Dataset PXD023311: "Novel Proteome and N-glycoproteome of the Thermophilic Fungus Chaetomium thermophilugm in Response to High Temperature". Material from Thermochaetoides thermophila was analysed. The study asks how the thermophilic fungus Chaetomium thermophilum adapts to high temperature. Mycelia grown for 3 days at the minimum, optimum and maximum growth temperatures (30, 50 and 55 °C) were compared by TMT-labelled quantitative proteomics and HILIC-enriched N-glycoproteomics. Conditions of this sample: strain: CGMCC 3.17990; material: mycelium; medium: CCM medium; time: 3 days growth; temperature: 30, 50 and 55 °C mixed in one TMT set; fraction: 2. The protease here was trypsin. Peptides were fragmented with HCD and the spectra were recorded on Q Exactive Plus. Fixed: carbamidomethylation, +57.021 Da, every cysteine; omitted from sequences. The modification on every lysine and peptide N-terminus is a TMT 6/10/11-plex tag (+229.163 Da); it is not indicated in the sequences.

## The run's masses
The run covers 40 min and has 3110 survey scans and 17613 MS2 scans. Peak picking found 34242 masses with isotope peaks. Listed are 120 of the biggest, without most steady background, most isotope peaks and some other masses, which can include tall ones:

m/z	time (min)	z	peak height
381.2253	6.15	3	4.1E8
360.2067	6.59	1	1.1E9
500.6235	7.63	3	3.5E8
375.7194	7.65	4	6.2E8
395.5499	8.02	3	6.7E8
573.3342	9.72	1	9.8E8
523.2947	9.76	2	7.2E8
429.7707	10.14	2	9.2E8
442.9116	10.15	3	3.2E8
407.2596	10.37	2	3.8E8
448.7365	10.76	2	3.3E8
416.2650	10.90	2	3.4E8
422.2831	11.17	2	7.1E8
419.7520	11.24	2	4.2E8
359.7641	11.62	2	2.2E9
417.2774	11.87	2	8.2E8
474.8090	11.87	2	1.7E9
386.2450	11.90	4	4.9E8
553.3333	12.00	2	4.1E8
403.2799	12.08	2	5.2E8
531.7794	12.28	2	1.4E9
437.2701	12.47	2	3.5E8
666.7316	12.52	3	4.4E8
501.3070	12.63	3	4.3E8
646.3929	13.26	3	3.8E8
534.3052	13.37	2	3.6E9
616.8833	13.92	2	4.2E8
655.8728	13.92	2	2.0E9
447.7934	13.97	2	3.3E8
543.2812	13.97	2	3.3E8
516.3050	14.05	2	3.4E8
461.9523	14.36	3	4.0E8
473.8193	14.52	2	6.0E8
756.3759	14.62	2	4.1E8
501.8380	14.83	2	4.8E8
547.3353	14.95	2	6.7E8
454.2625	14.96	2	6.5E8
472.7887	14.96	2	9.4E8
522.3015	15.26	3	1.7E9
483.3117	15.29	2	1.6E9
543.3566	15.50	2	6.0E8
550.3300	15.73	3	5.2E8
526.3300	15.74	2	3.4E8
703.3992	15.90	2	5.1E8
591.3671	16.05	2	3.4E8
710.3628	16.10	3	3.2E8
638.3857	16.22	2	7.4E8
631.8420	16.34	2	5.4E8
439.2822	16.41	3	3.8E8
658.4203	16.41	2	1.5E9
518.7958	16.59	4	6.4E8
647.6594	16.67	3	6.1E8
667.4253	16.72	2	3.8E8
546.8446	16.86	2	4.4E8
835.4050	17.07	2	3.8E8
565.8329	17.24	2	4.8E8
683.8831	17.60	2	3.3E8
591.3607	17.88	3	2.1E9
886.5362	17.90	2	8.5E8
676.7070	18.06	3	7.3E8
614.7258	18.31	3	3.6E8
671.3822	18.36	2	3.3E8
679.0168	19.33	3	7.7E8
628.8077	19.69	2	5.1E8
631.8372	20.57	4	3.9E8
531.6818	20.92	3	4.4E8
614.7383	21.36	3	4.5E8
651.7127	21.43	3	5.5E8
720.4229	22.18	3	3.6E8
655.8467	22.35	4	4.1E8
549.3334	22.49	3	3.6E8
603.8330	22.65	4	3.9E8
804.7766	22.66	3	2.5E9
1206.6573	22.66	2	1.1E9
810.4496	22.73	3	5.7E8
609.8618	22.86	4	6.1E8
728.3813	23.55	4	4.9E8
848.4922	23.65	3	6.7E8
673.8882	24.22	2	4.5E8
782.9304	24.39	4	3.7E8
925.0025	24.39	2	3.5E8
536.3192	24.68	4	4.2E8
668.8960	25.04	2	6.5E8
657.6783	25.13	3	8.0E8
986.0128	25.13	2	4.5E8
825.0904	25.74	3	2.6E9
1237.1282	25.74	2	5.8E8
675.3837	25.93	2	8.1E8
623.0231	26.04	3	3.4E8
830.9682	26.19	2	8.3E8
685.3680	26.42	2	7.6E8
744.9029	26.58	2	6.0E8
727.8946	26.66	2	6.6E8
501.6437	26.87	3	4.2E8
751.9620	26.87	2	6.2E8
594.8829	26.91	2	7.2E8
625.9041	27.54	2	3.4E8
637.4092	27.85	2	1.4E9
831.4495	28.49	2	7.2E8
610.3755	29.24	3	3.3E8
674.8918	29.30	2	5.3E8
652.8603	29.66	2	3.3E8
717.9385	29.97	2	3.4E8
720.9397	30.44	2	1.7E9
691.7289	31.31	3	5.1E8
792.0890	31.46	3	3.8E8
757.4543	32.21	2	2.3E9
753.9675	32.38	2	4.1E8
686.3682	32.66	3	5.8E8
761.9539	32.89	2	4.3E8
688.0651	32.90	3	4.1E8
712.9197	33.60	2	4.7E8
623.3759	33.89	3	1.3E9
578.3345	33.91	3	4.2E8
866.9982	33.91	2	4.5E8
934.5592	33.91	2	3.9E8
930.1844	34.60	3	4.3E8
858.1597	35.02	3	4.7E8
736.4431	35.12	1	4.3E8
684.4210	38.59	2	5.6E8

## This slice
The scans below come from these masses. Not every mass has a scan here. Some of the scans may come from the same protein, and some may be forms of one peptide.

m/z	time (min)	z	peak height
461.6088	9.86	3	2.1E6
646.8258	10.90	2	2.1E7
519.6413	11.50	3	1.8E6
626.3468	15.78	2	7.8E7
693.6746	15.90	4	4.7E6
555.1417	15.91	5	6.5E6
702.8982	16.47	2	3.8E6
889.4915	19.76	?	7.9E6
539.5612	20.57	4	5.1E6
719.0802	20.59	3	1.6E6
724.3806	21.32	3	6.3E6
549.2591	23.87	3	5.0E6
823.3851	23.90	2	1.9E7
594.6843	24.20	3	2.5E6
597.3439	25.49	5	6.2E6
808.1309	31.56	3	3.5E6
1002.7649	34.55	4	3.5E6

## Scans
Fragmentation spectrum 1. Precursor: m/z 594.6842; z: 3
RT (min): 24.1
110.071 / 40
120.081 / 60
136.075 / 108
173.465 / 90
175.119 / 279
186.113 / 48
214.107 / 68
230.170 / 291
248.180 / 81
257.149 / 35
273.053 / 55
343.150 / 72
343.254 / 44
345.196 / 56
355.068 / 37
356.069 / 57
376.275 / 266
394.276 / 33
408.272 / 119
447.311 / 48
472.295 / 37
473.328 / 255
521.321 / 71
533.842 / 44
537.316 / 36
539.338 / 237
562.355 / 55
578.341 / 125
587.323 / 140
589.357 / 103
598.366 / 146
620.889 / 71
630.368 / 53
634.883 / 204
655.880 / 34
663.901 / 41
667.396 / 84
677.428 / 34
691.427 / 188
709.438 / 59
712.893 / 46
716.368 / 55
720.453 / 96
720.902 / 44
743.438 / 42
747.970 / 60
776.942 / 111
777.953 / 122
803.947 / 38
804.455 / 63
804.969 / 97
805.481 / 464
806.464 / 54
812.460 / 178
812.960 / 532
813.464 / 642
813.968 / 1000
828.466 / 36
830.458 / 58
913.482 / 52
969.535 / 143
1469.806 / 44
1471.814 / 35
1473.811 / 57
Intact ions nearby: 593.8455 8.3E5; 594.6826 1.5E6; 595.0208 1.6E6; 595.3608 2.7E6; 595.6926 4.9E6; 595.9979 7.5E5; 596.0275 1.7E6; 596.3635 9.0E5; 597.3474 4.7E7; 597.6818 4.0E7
Call: LEDEKFWK (probable)
Protein: FACT complex subunit (CTHT_0052370, G0SDN1, Chaetomium thermophilum)
Annotation: intact tag (230.170) | y1 (376.275) | y5^2 (598.366) | b3 (587.323) | y5-H2O^2 (589.357) | immonium F (120.081) | y2 (562.355) | b4 (716.368) | b1 (343.254) | y4^2 (533.842) | b2 (472.295) | b5^2 (537.316) | y6^2 (655.880)

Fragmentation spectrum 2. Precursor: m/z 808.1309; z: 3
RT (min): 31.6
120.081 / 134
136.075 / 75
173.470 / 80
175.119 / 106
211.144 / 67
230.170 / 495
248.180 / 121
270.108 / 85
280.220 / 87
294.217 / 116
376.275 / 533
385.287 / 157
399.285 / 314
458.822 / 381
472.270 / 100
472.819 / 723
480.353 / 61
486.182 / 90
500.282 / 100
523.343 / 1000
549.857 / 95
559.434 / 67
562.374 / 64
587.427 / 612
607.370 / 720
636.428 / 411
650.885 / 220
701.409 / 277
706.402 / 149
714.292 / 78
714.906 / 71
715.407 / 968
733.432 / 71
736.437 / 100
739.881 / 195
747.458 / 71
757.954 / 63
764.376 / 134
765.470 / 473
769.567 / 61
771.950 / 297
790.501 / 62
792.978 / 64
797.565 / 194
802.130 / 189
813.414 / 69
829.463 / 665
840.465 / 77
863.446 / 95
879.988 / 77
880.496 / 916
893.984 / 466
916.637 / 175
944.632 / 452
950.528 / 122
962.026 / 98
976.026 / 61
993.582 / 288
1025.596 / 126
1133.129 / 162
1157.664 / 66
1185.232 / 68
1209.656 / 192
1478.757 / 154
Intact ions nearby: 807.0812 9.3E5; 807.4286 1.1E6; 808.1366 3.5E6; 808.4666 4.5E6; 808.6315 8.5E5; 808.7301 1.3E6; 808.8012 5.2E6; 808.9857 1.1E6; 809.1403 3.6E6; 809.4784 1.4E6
Call: KPLFPGDSEIDEIFK (secure)
Protein: Cyclin-dependent kinase 1 (CTHT_0041820, G0SAC8, Chaetomium thermophilum)
Annotation: y2 (523.343) | b9^2 (715.407) | y5 (880.496) | b4^2 (472.819) | b7^2 (607.370) | b11^2 (829.463) | b1 (587.427) | y1 (376.275) | intact tag (230.170) | y4 (765.470) | b12^2 (893.984) | b4 (944.632) | y3 (636.428) | b3^2 (399.285) | b10^2 (771.950) | y6 (993.582) | b8^2 (650.885) | y11^2 (739.881) | b3 (797.565) | y8 (1209.656) | parent-H2O^3 (802.130) | a4 (916.637) | y11 (1478.757) | b9-H2O^2 (706.402) | immonium F (120.081) | b13^2 (950.528) | b1^2 (294.217) | b6^2 (549.857) | PGDSE internal (486.182) | PGD internal (270.108) | y4-H2O (747.458) | y12^2 (813.414) | PL internal (211.144) | a1 (559.434) | a3 (769.567)

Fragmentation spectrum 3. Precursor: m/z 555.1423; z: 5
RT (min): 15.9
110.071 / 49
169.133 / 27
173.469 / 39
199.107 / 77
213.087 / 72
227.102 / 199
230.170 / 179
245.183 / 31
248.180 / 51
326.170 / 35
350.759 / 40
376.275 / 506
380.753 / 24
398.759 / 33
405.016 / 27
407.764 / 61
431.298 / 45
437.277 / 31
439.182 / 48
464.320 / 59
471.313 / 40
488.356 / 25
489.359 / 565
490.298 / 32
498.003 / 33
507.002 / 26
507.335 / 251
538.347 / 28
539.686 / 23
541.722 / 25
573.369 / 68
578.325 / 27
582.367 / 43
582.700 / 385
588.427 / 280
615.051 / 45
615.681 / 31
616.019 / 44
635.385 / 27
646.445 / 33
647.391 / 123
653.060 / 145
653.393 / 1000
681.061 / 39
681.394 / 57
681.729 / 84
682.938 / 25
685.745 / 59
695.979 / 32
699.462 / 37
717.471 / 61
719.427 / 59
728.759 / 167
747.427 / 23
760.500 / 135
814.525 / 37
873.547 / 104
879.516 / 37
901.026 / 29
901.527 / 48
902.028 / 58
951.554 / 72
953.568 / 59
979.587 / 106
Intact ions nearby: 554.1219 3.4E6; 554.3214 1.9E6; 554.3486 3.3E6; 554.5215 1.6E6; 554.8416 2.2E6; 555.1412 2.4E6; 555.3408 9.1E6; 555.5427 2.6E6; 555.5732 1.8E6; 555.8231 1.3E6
Call: IKPHKVEPEPDPEVLK (secure)
Protein: Uncharacterized protein (CTHT_0034390, G0S669, Chaetomium thermophilum)
Annotation: b11^3 (653.393) | y2 (489.359) | y1 (376.275) | b9^3 (582.700) | y3 (588.427) | b7^3 (507.335) | EP internal (227.102) | intact tag (230.170) | b13^3 (728.759) | b7^2 (760.500) | b11^2 (979.587) | b9^2 (873.547) | EP-CO internal (199.107) | PD internal (213.087) | y4 (717.471) | y5^2 (407.764) | b12^3 (685.745) | b6^3 (464.320) | immonium H (110.071) | PEPD internal (439.182) | b10^3 (615.051) | b5^3 (431.298) | b2^2 (350.759) | y4-H2O (699.462) | y5 (814.525) | VEP internal (326.170) | y5-H2O^2 (398.759) | b5^2 (646.445) | b6^2 (695.979) | y2^2 (245.183) | y8^2 (578.325) | b8^3 (539.686)

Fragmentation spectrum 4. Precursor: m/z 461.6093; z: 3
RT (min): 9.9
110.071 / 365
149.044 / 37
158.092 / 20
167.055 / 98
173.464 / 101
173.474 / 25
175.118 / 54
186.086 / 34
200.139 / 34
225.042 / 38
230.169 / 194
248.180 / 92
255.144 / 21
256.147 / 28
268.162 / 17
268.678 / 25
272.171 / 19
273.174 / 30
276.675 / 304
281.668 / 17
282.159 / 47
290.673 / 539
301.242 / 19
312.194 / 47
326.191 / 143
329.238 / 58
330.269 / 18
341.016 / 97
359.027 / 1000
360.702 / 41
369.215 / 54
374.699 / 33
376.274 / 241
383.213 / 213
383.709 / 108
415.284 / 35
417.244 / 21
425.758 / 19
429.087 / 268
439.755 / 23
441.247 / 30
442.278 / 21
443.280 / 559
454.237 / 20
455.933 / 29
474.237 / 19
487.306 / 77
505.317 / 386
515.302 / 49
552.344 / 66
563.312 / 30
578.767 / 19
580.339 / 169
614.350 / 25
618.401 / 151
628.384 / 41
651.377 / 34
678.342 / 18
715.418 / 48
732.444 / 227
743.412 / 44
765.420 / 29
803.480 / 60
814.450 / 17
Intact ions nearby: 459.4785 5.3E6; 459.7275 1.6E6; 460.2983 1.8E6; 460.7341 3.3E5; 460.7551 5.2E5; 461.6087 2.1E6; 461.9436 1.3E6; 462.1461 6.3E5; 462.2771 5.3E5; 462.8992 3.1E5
Call: VNHANIEK (secure)
Protein: DNA-directed RNA polymerase subunit (CTHT_0045300, G0S9C1, Chaetomium thermophilum)
Annotation: b2 (443.280) | b3^2 (290.673) | y2 (505.317) | immonium H (110.071) | y1 (376.274) | y4 (732.444) | b5^2 (383.213) | intact tag (230.169) | b3 (580.339) | y3 (618.401) | b4^2 (326.191) | y2-H2O (487.306) | a3 (552.344) | y5 (803.480) | b1 (329.238) | y4-NH3 (715.418) | b3-NH3^2 (282.159) | a2 (415.284) | AN internal (186.086) | b4 (651.377) | b5-NH3^2 (374.699) | b3-NH3 (563.312) | parent-NH3^3 (455.933) | b5 (765.420) | b6^2 (439.755) | AN-CO internal (158.092) | a1 (301.242) | b3-H2O^2 (281.668)

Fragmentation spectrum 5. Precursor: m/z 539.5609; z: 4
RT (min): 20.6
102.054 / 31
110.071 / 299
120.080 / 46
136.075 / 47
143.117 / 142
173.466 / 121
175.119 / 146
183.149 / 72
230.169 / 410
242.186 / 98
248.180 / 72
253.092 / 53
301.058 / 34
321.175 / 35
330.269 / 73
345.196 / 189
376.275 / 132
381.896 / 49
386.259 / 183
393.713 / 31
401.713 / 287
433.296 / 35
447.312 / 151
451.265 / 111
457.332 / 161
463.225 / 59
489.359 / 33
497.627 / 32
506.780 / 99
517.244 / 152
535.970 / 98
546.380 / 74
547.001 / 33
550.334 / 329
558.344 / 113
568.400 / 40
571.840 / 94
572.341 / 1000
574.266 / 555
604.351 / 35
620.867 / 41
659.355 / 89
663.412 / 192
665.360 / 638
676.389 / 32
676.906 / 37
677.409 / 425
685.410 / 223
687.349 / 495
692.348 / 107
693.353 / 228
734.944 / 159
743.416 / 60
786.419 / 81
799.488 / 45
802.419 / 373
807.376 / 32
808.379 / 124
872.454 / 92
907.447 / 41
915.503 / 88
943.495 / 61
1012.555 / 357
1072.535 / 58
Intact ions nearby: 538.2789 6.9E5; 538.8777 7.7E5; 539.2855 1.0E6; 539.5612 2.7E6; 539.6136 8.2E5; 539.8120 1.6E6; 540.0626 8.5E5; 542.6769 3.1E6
Call: N[Deamidated]GDGIVKPLHDVYLR (secure)
Protein: Acyl-coenzyme A diphosphatase SCS3 (SCS3, G0S3N1, Chaetomium thermophilum)
Annotation: b7^2 (572.341) | y5 (665.360) | b4 (574.266) | b5 (687.349) | b9^2 (677.409) | intact tag (230.169) | y6 (802.419) | y8 (1012.555) | y4 (550.334) | immonium H (110.071) | y6^2 (401.713) | y9^2 (685.410) | b1 (345.196) | VK internal (457.332) | y10^2 (734.944) | b3 (517.244) | y1 (175.119) | y3 (451.265) | y8^2 (506.780) | b11^3 (535.970) | a5 (659.355) | y7 (915.503) | b6 (786.419) | PLHD internal (463.225) | HD internal (253.092) | immonium Y (136.075) | b8^2 (620.867) | KPL internal (568.400) | y14^3 (604.351) | y12^3 (547.001) | b10^3 (497.627)

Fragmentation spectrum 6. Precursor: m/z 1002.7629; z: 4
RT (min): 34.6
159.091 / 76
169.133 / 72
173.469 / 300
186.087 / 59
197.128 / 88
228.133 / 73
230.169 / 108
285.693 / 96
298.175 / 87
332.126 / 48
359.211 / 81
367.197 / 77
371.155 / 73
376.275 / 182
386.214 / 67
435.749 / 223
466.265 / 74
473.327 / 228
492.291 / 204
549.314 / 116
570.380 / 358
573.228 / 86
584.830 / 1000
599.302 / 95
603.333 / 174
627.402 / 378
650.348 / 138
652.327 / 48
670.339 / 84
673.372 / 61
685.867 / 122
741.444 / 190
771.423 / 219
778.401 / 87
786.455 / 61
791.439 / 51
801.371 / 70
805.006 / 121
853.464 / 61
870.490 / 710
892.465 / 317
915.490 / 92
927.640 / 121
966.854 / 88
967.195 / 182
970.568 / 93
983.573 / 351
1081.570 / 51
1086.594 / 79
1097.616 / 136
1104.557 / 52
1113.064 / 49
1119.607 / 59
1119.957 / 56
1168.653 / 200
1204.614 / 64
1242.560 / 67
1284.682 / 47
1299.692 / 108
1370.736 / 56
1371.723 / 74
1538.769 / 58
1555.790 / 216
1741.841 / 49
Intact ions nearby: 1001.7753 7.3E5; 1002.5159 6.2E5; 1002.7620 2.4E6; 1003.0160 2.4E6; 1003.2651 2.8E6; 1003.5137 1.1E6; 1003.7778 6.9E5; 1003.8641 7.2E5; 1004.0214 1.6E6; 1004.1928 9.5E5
Call: EPFPAVINAMAEANVPVTSVDAPSSWDIENGPPK (secure)
Protein: NAD(P)H-hydrate epimerase (CTHT_0010540, G0S0M4, Chaetomium thermophilum)
Annotation: b6 (870.490) | y4 (627.402) | y3 (570.380) | b7 (983.573) | y2 (473.327) | y6^2 (435.749) | b5 (771.423) | y12 (1555.790) | y7^2 (492.291) | b9 (1168.653) | y5 (741.444) | y1 (376.275) | b3 (603.333) | b8 (1097.616) | b10 (1299.692) | intact tag (230.169) | y3^2 (285.693) | PVTSVD internal (599.302) | VP internal (197.128) | PVT internal (298.175) | y12^2 (778.401) | PSSWD internal (573.228) | b1 (359.211) | immonium W (159.091) | DAPS internal (371.155) | IN internal (228.133) | VP-CO internal (169.133) | y6-NH3 (853.464) | NA internal (186.087) | y12-NH3 (1538.769) | b11 (1370.736) | y19-NH3^2 (1104.557) | y8-NH3 (1081.570) | y19^2 (1113.064) | y14 (1741.841) | MAE internal (332.126) | y9 (1284.682)

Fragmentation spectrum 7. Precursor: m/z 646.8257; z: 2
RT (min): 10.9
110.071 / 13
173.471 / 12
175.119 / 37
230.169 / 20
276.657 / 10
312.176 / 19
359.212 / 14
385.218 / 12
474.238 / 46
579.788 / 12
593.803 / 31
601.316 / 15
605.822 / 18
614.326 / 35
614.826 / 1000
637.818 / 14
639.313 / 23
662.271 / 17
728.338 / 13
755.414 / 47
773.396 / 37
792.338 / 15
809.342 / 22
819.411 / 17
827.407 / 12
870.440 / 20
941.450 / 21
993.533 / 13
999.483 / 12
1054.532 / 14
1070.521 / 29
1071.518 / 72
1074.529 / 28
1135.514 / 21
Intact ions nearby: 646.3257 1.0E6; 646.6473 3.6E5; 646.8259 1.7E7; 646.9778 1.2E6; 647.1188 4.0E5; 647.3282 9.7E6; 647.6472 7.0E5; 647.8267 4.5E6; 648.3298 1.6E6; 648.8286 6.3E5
Call: EDGGGM[Oxidation]VGGLR (probable)
Protein: Inositol-1-monophosphatase (CTHT_0038440, G0S8K8, Chaetomium thermophilum)
Annotation: parent-CH4SO^2 (614.826) | y9-CH4SO (755.414) | b2 (474.238) | y1 (175.119) | b9-CH4SO (941.450) | y10-CH4SO (870.440) | intact tag (230.169) | y9 (819.411) | b6 (792.338) | b10-CH4SO (1054.532) | parent-H2O^2 (637.818) | b1 (359.212) | b6-CH4SO (728.338) | b7-CH4SO (827.407) | y4-NH3 (385.218)

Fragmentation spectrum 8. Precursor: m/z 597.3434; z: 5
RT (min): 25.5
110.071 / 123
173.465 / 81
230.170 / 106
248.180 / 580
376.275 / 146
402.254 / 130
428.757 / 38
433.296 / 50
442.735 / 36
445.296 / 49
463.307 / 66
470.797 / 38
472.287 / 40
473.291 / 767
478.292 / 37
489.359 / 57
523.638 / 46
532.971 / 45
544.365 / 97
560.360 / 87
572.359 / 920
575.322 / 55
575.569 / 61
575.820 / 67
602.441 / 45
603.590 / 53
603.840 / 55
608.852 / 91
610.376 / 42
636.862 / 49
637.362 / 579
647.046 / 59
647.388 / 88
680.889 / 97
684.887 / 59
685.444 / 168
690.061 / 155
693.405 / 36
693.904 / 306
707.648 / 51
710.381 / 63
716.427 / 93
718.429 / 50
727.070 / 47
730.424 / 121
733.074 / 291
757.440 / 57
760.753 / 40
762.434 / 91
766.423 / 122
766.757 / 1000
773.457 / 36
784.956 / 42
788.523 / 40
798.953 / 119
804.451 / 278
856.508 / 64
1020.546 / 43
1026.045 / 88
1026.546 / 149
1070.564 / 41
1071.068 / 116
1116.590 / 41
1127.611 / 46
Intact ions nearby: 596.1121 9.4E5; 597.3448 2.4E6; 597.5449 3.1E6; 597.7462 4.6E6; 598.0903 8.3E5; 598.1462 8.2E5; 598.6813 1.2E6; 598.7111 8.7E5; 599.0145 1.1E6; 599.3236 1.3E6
Call: TAAVITEESVHLGFETFSKVK picked at isotope +2 (favoured)
Protein: Uncharacterized protein (CTHT_0004720, G0RXY4, Chaetomium thermophilum), if the peptide is right
Annotation: b4 (572.359) | b3 (473.291) | b5 (685.444) | y1 (376.275) | b2 (402.254) | immonium H (110.071) | intact tag (230.170) | a4 (544.365) | a3 (445.296)

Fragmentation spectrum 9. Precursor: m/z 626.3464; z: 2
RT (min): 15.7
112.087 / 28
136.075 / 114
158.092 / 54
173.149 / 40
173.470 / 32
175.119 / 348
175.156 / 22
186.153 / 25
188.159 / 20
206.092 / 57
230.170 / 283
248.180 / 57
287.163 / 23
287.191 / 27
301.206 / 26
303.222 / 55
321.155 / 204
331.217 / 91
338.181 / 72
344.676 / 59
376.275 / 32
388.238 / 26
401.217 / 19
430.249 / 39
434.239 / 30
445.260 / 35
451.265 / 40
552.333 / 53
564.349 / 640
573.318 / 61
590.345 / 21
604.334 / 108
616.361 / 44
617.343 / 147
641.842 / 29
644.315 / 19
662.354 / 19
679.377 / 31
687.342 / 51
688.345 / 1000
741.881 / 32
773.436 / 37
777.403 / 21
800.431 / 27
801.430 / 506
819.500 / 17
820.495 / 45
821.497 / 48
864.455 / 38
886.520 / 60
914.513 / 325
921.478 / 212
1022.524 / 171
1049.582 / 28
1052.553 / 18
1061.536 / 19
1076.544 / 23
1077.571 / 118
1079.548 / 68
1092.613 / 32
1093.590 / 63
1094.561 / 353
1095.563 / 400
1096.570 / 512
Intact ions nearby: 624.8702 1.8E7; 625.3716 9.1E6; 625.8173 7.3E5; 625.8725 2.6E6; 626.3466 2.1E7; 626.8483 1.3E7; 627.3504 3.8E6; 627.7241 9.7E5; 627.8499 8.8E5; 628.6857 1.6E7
Call: TGGQDLIYR (secure)
Protein: Uncharacterized protein (CTHT_0034390, G0S669, Chaetomium thermophilum)
Annotation: b5 (688.345) | y4 (564.349) | b6 (801.430) | y1 (175.119) | b7 (914.513) | intact tag (230.170) | y8 (921.478) | y2-NH3 (321.155) | parent-H2O^2 (617.343) | b8 (1077.571) | immonium Y (136.075) | b1 (331.217) | y2 (338.181) | b4 (573.318) | a7 (886.520) | a1 (303.222) | y1-NH3 (158.092) | y3 (451.265) | y7 (864.455) | a6 (773.436) | b3 (445.260) | y5 (679.377) | y3-NH3 (434.239) | a8 (1049.582) | immonium R-NH3 (112.087) | b2 (388.238) | y5-NH3 (662.354)

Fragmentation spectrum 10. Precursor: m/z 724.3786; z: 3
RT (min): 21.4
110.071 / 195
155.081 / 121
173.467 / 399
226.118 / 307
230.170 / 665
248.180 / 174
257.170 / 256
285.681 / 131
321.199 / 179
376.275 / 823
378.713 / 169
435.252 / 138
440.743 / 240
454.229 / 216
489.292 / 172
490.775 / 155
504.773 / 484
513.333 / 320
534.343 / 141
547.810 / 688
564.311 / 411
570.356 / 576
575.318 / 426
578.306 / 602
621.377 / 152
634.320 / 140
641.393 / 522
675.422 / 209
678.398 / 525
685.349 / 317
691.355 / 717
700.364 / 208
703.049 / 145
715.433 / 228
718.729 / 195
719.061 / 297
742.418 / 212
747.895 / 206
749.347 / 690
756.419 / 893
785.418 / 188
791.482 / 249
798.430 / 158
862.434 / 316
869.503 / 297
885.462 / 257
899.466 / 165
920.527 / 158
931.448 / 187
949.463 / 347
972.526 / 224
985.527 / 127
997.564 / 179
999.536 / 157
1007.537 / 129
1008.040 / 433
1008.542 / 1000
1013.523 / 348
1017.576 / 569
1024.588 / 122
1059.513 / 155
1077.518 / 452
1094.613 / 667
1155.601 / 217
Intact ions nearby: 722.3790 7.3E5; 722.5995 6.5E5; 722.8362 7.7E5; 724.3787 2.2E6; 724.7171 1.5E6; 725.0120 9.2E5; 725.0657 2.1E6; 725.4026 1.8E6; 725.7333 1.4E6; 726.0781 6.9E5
Call: M[Oxidation]WADLSQPGAIDAGHK (secure)
Protein: lytic cellulose monooxygenase (C4-dehydrogenating) (CTHT_0031380, G0S4L0, Chaetomium thermophilum)
Annotation: y5 (756.419) | y1 (376.275) | b4 (749.347) | y9^2 (547.810) | y9 (1094.613) | intact tag (230.170) | y3 (570.356) | y4 (641.393) | b7 (1077.518) | b7-CH4SO (1013.523) | b6 (949.463) | y2 (513.333) | b4-CH4SO (685.349) | b5 (862.434) | QP internal (226.118) | y6 (869.503) | b6-CH4SO (885.462) | y2^2 (257.170) | PGAID internal (454.229) | immonium H (110.071) | b6-H2O (931.448) | y4^2 (321.199) | y8 (997.564) | y5^2 (378.713) | b5-CH4SO (798.430) | b7-H2O (1059.513) | y8-NH3^2 (490.775) | parent-CH4SO^3 (703.049) | b3 (634.320) | y6^2 (435.252) | y3^2 (285.681) | PG internal (155.081)

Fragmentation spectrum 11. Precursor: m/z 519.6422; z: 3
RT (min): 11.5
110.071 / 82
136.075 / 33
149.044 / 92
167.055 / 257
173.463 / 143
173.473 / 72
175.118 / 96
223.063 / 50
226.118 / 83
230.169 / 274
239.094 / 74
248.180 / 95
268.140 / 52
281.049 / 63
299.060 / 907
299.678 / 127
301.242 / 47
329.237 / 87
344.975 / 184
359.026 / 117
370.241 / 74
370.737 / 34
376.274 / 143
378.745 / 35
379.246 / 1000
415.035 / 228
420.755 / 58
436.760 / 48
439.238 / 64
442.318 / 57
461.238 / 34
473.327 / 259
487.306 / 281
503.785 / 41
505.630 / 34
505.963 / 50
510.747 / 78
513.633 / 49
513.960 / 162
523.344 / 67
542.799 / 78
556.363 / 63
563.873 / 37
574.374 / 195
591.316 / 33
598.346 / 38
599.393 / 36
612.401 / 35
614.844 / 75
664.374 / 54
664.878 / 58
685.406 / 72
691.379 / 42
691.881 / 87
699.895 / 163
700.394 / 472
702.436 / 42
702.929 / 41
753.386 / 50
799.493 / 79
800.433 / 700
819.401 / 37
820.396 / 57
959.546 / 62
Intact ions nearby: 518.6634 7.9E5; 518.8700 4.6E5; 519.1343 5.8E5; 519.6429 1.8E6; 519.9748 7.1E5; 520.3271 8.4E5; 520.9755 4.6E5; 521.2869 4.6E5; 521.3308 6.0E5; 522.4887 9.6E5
Call: EQVVDQRPK (outside chance)
Protein: DNA-directed RNA polymerase subunit (CTHT_0045300, G0S9C1, Chaetomium thermophilum), if the peptide is right
Annotation: y4^2 (379.246) | b5 (800.433) | intact tag (230.169) | y2 (473.327) | y1 (376.274) | b7^2 (542.799) | b4 (685.406) | parent-H2O^3 (513.633) | y5^2 (436.760) | y3-NH3 (612.401) | y4-NH3^2 (370.737)

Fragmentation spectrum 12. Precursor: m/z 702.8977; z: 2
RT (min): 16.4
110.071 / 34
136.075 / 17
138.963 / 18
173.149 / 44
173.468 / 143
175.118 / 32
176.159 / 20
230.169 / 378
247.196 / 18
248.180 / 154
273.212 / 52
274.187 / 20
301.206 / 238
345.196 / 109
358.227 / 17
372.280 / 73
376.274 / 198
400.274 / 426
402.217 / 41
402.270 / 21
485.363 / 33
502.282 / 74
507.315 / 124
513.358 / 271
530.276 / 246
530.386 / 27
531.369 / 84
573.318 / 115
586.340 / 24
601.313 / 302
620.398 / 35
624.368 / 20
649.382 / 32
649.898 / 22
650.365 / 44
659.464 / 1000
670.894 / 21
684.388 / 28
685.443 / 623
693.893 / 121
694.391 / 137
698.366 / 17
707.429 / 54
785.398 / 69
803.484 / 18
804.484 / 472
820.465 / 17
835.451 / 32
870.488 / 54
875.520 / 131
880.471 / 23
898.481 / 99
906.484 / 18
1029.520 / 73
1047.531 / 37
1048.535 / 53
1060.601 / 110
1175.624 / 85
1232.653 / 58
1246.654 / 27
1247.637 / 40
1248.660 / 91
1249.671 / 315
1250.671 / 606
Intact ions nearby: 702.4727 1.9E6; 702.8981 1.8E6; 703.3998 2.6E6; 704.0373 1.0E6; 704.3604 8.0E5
Call: DGQAPSIMK (secure)
Protein: Amino acid permease-like protein (CTHT_0021660, G0S3L2, Chaetomium thermophilum)
Annotation: y5 (804.484) | intact tag (230.169) | b4 (601.313) | b3 (530.276) | y1 (376.274) | parent-NH3^2 (694.391) | y6 (875.520) | y2 (507.315) | parent-H2O^2 (693.893) | a4 (573.318) | y8 (1060.601) | b1 (345.196) | b7 (898.481) | a3 (502.282) | b8 (1029.520) | b6 (785.398) | a7 (870.488) | y4 (707.429) | b2 (402.217) | y3 (620.398) | b7-H2O (880.471) | b5 (698.366)

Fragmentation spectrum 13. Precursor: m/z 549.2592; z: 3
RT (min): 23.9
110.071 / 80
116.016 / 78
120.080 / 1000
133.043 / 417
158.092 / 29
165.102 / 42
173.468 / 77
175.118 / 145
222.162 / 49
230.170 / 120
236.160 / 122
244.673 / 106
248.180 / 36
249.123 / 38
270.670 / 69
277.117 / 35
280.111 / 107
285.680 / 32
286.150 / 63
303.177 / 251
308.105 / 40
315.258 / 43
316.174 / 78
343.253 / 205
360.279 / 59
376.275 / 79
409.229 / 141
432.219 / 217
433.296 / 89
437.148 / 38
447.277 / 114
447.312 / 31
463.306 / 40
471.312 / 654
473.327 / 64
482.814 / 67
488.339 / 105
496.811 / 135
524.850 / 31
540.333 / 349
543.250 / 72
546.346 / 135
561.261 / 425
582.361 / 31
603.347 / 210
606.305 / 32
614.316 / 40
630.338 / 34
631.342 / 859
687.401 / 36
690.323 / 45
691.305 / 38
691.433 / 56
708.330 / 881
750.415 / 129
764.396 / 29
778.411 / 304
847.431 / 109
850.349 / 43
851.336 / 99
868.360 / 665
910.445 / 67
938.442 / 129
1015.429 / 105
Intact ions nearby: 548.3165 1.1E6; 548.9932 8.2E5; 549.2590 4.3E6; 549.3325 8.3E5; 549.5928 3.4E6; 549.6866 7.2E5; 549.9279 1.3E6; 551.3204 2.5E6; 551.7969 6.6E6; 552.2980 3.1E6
Call: IQCFCFEEQR (secure)
Protein: Cytochrome c oxidase-like protein (CTHT_0008660, G0S042, Chaetomium thermophilum)
Annotation: immonium F (120.080) | y5 (708.330) | b3 (631.342) | y6 (868.360) | b2 (471.312) | y4 (561.261) | immonium C(cam) (133.043) | b4 (778.411) | y2 (303.177) | y3 (432.219) | a3 (603.347) | b1 (343.253) | y1 (175.118) | b5 (938.442) | a4 (750.415) | intact tag (230.170) | CF-CO internal (280.111) | y7 (1015.429) | y6-NH3 (851.336) | parent-H2O^3 (543.250) | a5 (910.445) | y2-NH3 (286.150) | y5-H2O (690.323) | a1 (315.258) | y6-H2O (850.349) | CF internal (308.105) | b3-NH3 (614.316) | y5-NH3 (691.305) | CFE internal (437.148) | FE-CO internal (249.123) | FE internal (277.117) | y1-NH3 (158.092)

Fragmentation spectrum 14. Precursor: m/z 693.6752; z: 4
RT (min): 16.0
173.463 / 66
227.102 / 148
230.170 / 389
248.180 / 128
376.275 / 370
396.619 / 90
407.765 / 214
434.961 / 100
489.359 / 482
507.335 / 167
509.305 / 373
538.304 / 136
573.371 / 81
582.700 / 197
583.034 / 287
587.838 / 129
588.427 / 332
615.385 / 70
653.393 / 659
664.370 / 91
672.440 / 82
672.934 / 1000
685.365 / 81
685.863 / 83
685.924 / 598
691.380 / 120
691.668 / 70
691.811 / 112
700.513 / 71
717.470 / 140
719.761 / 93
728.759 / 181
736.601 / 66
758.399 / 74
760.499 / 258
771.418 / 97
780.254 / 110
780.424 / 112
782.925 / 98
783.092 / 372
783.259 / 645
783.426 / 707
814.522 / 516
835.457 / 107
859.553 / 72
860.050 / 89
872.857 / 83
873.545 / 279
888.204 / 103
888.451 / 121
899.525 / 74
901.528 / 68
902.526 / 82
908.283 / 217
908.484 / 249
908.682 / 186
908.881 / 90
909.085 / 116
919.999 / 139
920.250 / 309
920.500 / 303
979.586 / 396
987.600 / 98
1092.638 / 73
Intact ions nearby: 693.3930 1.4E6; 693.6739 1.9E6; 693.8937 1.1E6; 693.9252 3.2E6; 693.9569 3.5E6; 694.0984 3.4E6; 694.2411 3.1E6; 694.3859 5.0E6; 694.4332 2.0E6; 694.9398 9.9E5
Same neutral mass as scan 3, in a different charge state and at about the same time. Recurring here: that scan's b11^3, b13^3, y1, y2, y3, y4, y5 and y5^2.
Call: IKPHKVEPEPDPEVLK (secure)
Protein: Uncharacterized protein (CTHT_0034390, G0S669, Chaetomium thermophilum)
Annotation: b11^3 (653.393) | y5 (814.522) | y2 (489.359) | b11^2 (979.586) | intact tag (230.170) | y1 (376.275) | y3 (588.427) | b9^3 isotope (583.034) | b9^2 (873.545) | b7^2 (760.499) | y5^2 (407.765) | b9^3 (582.700) | b13^3 (728.759) | b7^3 (507.335) | y4 (717.470) | y10^2 (691.380) | b13^2 (1092.638) | b2 (700.513)

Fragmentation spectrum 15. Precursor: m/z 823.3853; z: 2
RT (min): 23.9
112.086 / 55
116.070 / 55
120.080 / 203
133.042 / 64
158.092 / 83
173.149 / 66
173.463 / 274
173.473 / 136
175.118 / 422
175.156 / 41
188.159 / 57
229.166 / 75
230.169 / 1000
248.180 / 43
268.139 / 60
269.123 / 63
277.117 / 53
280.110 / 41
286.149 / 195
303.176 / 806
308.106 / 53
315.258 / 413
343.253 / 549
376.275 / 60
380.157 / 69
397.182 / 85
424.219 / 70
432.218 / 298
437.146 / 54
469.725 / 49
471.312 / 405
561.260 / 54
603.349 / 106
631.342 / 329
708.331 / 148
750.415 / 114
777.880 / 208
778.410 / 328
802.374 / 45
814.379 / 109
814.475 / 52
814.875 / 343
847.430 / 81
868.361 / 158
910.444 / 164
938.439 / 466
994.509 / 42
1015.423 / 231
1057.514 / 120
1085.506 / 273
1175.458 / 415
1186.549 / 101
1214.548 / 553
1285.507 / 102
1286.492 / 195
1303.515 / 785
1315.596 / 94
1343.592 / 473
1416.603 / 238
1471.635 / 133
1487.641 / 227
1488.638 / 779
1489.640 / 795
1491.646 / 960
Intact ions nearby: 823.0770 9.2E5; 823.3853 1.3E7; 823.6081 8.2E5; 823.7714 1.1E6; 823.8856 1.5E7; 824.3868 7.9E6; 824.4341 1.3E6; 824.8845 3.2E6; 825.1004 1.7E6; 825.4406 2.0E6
Same neutral mass as scan 13, in a different charge state and at about the same time. Shared peaks include scan 13's b5, y1, y2, y3, y4, y5, y6 and y7.
Call: IQCFCFEEQR (secure)
Protein: Cytochrome c oxidase-like protein (CTHT_0008660, G0S042, Chaetomium thermophilum)
Annotation: intact tag (230.169) | y2 (303.176) | y9 (1303.515) | b7 (1214.548) | b1 (343.253) | b8 (1343.592) | b5 (938.439) | y1 (175.118) | y8 (1175.458) | a1 (315.258) | b2 (471.312) | parent-NH3^2 (814.875) | b3 (631.342) | b4 (778.410) | y3 (432.218) | b6 (1085.506) | y7 (1015.423) | immonium F (120.080) | y2-NH3 (286.149) | y9-NH3 (1286.492) | a5 (910.444) | y6 (868.361) | y5 (708.331) | a6 (1057.514) | a4 (750.415) | parent-H2O^2 (814.379) | a3 (603.349) | y9-H2O (1285.507) | a7 (1186.549) | a8 (1315.596) | y1-NH3 (158.092) | immonium C(cam) (133.042) | immonium R-NH3 (112.086) | CFE internal (437.146) | y4 (561.260) | FE internal (277.117) | CF internal (308.106) | CF-CO internal (280.110)

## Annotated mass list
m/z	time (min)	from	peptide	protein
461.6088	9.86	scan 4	VNHANIEK	DNA-directed RNA polymerase subunit (G0S9C1)
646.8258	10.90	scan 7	EDGGGM[Oxidation]VGGLR	Inositol-1-monophosphatase (G0S8K8)
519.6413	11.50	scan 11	EQVVDQRPK (only a guess)	DNA-directed RNA polymerase subunit (G0S9C1), if the peptide is right
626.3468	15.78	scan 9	TGGQDLIYR	Uncharacterized protein (G0S669)
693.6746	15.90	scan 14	IKPHKVEPEPDPEVLK	Uncharacterized protein (G0S669)
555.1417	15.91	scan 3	IKPHKVEPEPDPEVLK	Uncharacterized protein (G0S669)
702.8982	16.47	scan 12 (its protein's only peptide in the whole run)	DGQAPSIMK	Amino acid permease-like protein (G0S3L2) (rests on one peptide)
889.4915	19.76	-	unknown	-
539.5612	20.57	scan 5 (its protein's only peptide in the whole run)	N[Deamidated]GDGIVKPLHDVYLR	SCS3 (rests on one peptide)
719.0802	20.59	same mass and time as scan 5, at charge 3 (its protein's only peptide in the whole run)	N[Deamidated]GDGIVKPLHDVYLR	SCS3 (rests on one peptide)
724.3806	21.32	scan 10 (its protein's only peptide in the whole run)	M[Oxidation]WADLSQPGAIDAGHK	lytic cellulose monooxygenase (C4-dehydrogenating) (G0S4L0) (rests on one peptide)
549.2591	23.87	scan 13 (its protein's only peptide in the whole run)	IQCFCFEEQR	Cytochrome c oxidase-like protein (G0S042) (rests on one peptide)
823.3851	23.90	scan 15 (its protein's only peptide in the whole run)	IQCFCFEEQR	Cytochrome c oxidase-like protein (G0S042) (rests on one peptide)
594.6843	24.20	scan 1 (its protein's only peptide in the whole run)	LEDEKFWK	FACT complex subunit (G0SDN1) (rests on one peptide)
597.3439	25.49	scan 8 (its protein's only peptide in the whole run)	TAAVITEESVHLGFETFSKVK picked at isotope +2 (uncertain)	Uncharacterized protein (G0RXY4), if the peptide is right (rests on one peptide)
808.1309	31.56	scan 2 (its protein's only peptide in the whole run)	KPLFPGDSEIDEIFK	Cyclin-dependent kinase 1 (G0SAC8) (rests on one peptide)
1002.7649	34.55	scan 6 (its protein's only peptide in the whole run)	EPFPAVINAMAEANVPVTSVDAPSSWDIENGPPK	NAD(P)H-hydrate epimerase (G0S0M4) (rests on one peptide)

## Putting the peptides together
- Scans 3, 9 and 14: 2 peptides of Uncharacterized protein (CTHT_0034390, G0S669, Chaetomium thermophilum). These scans cover residues 190-198 and 289-304 of its 318 residues.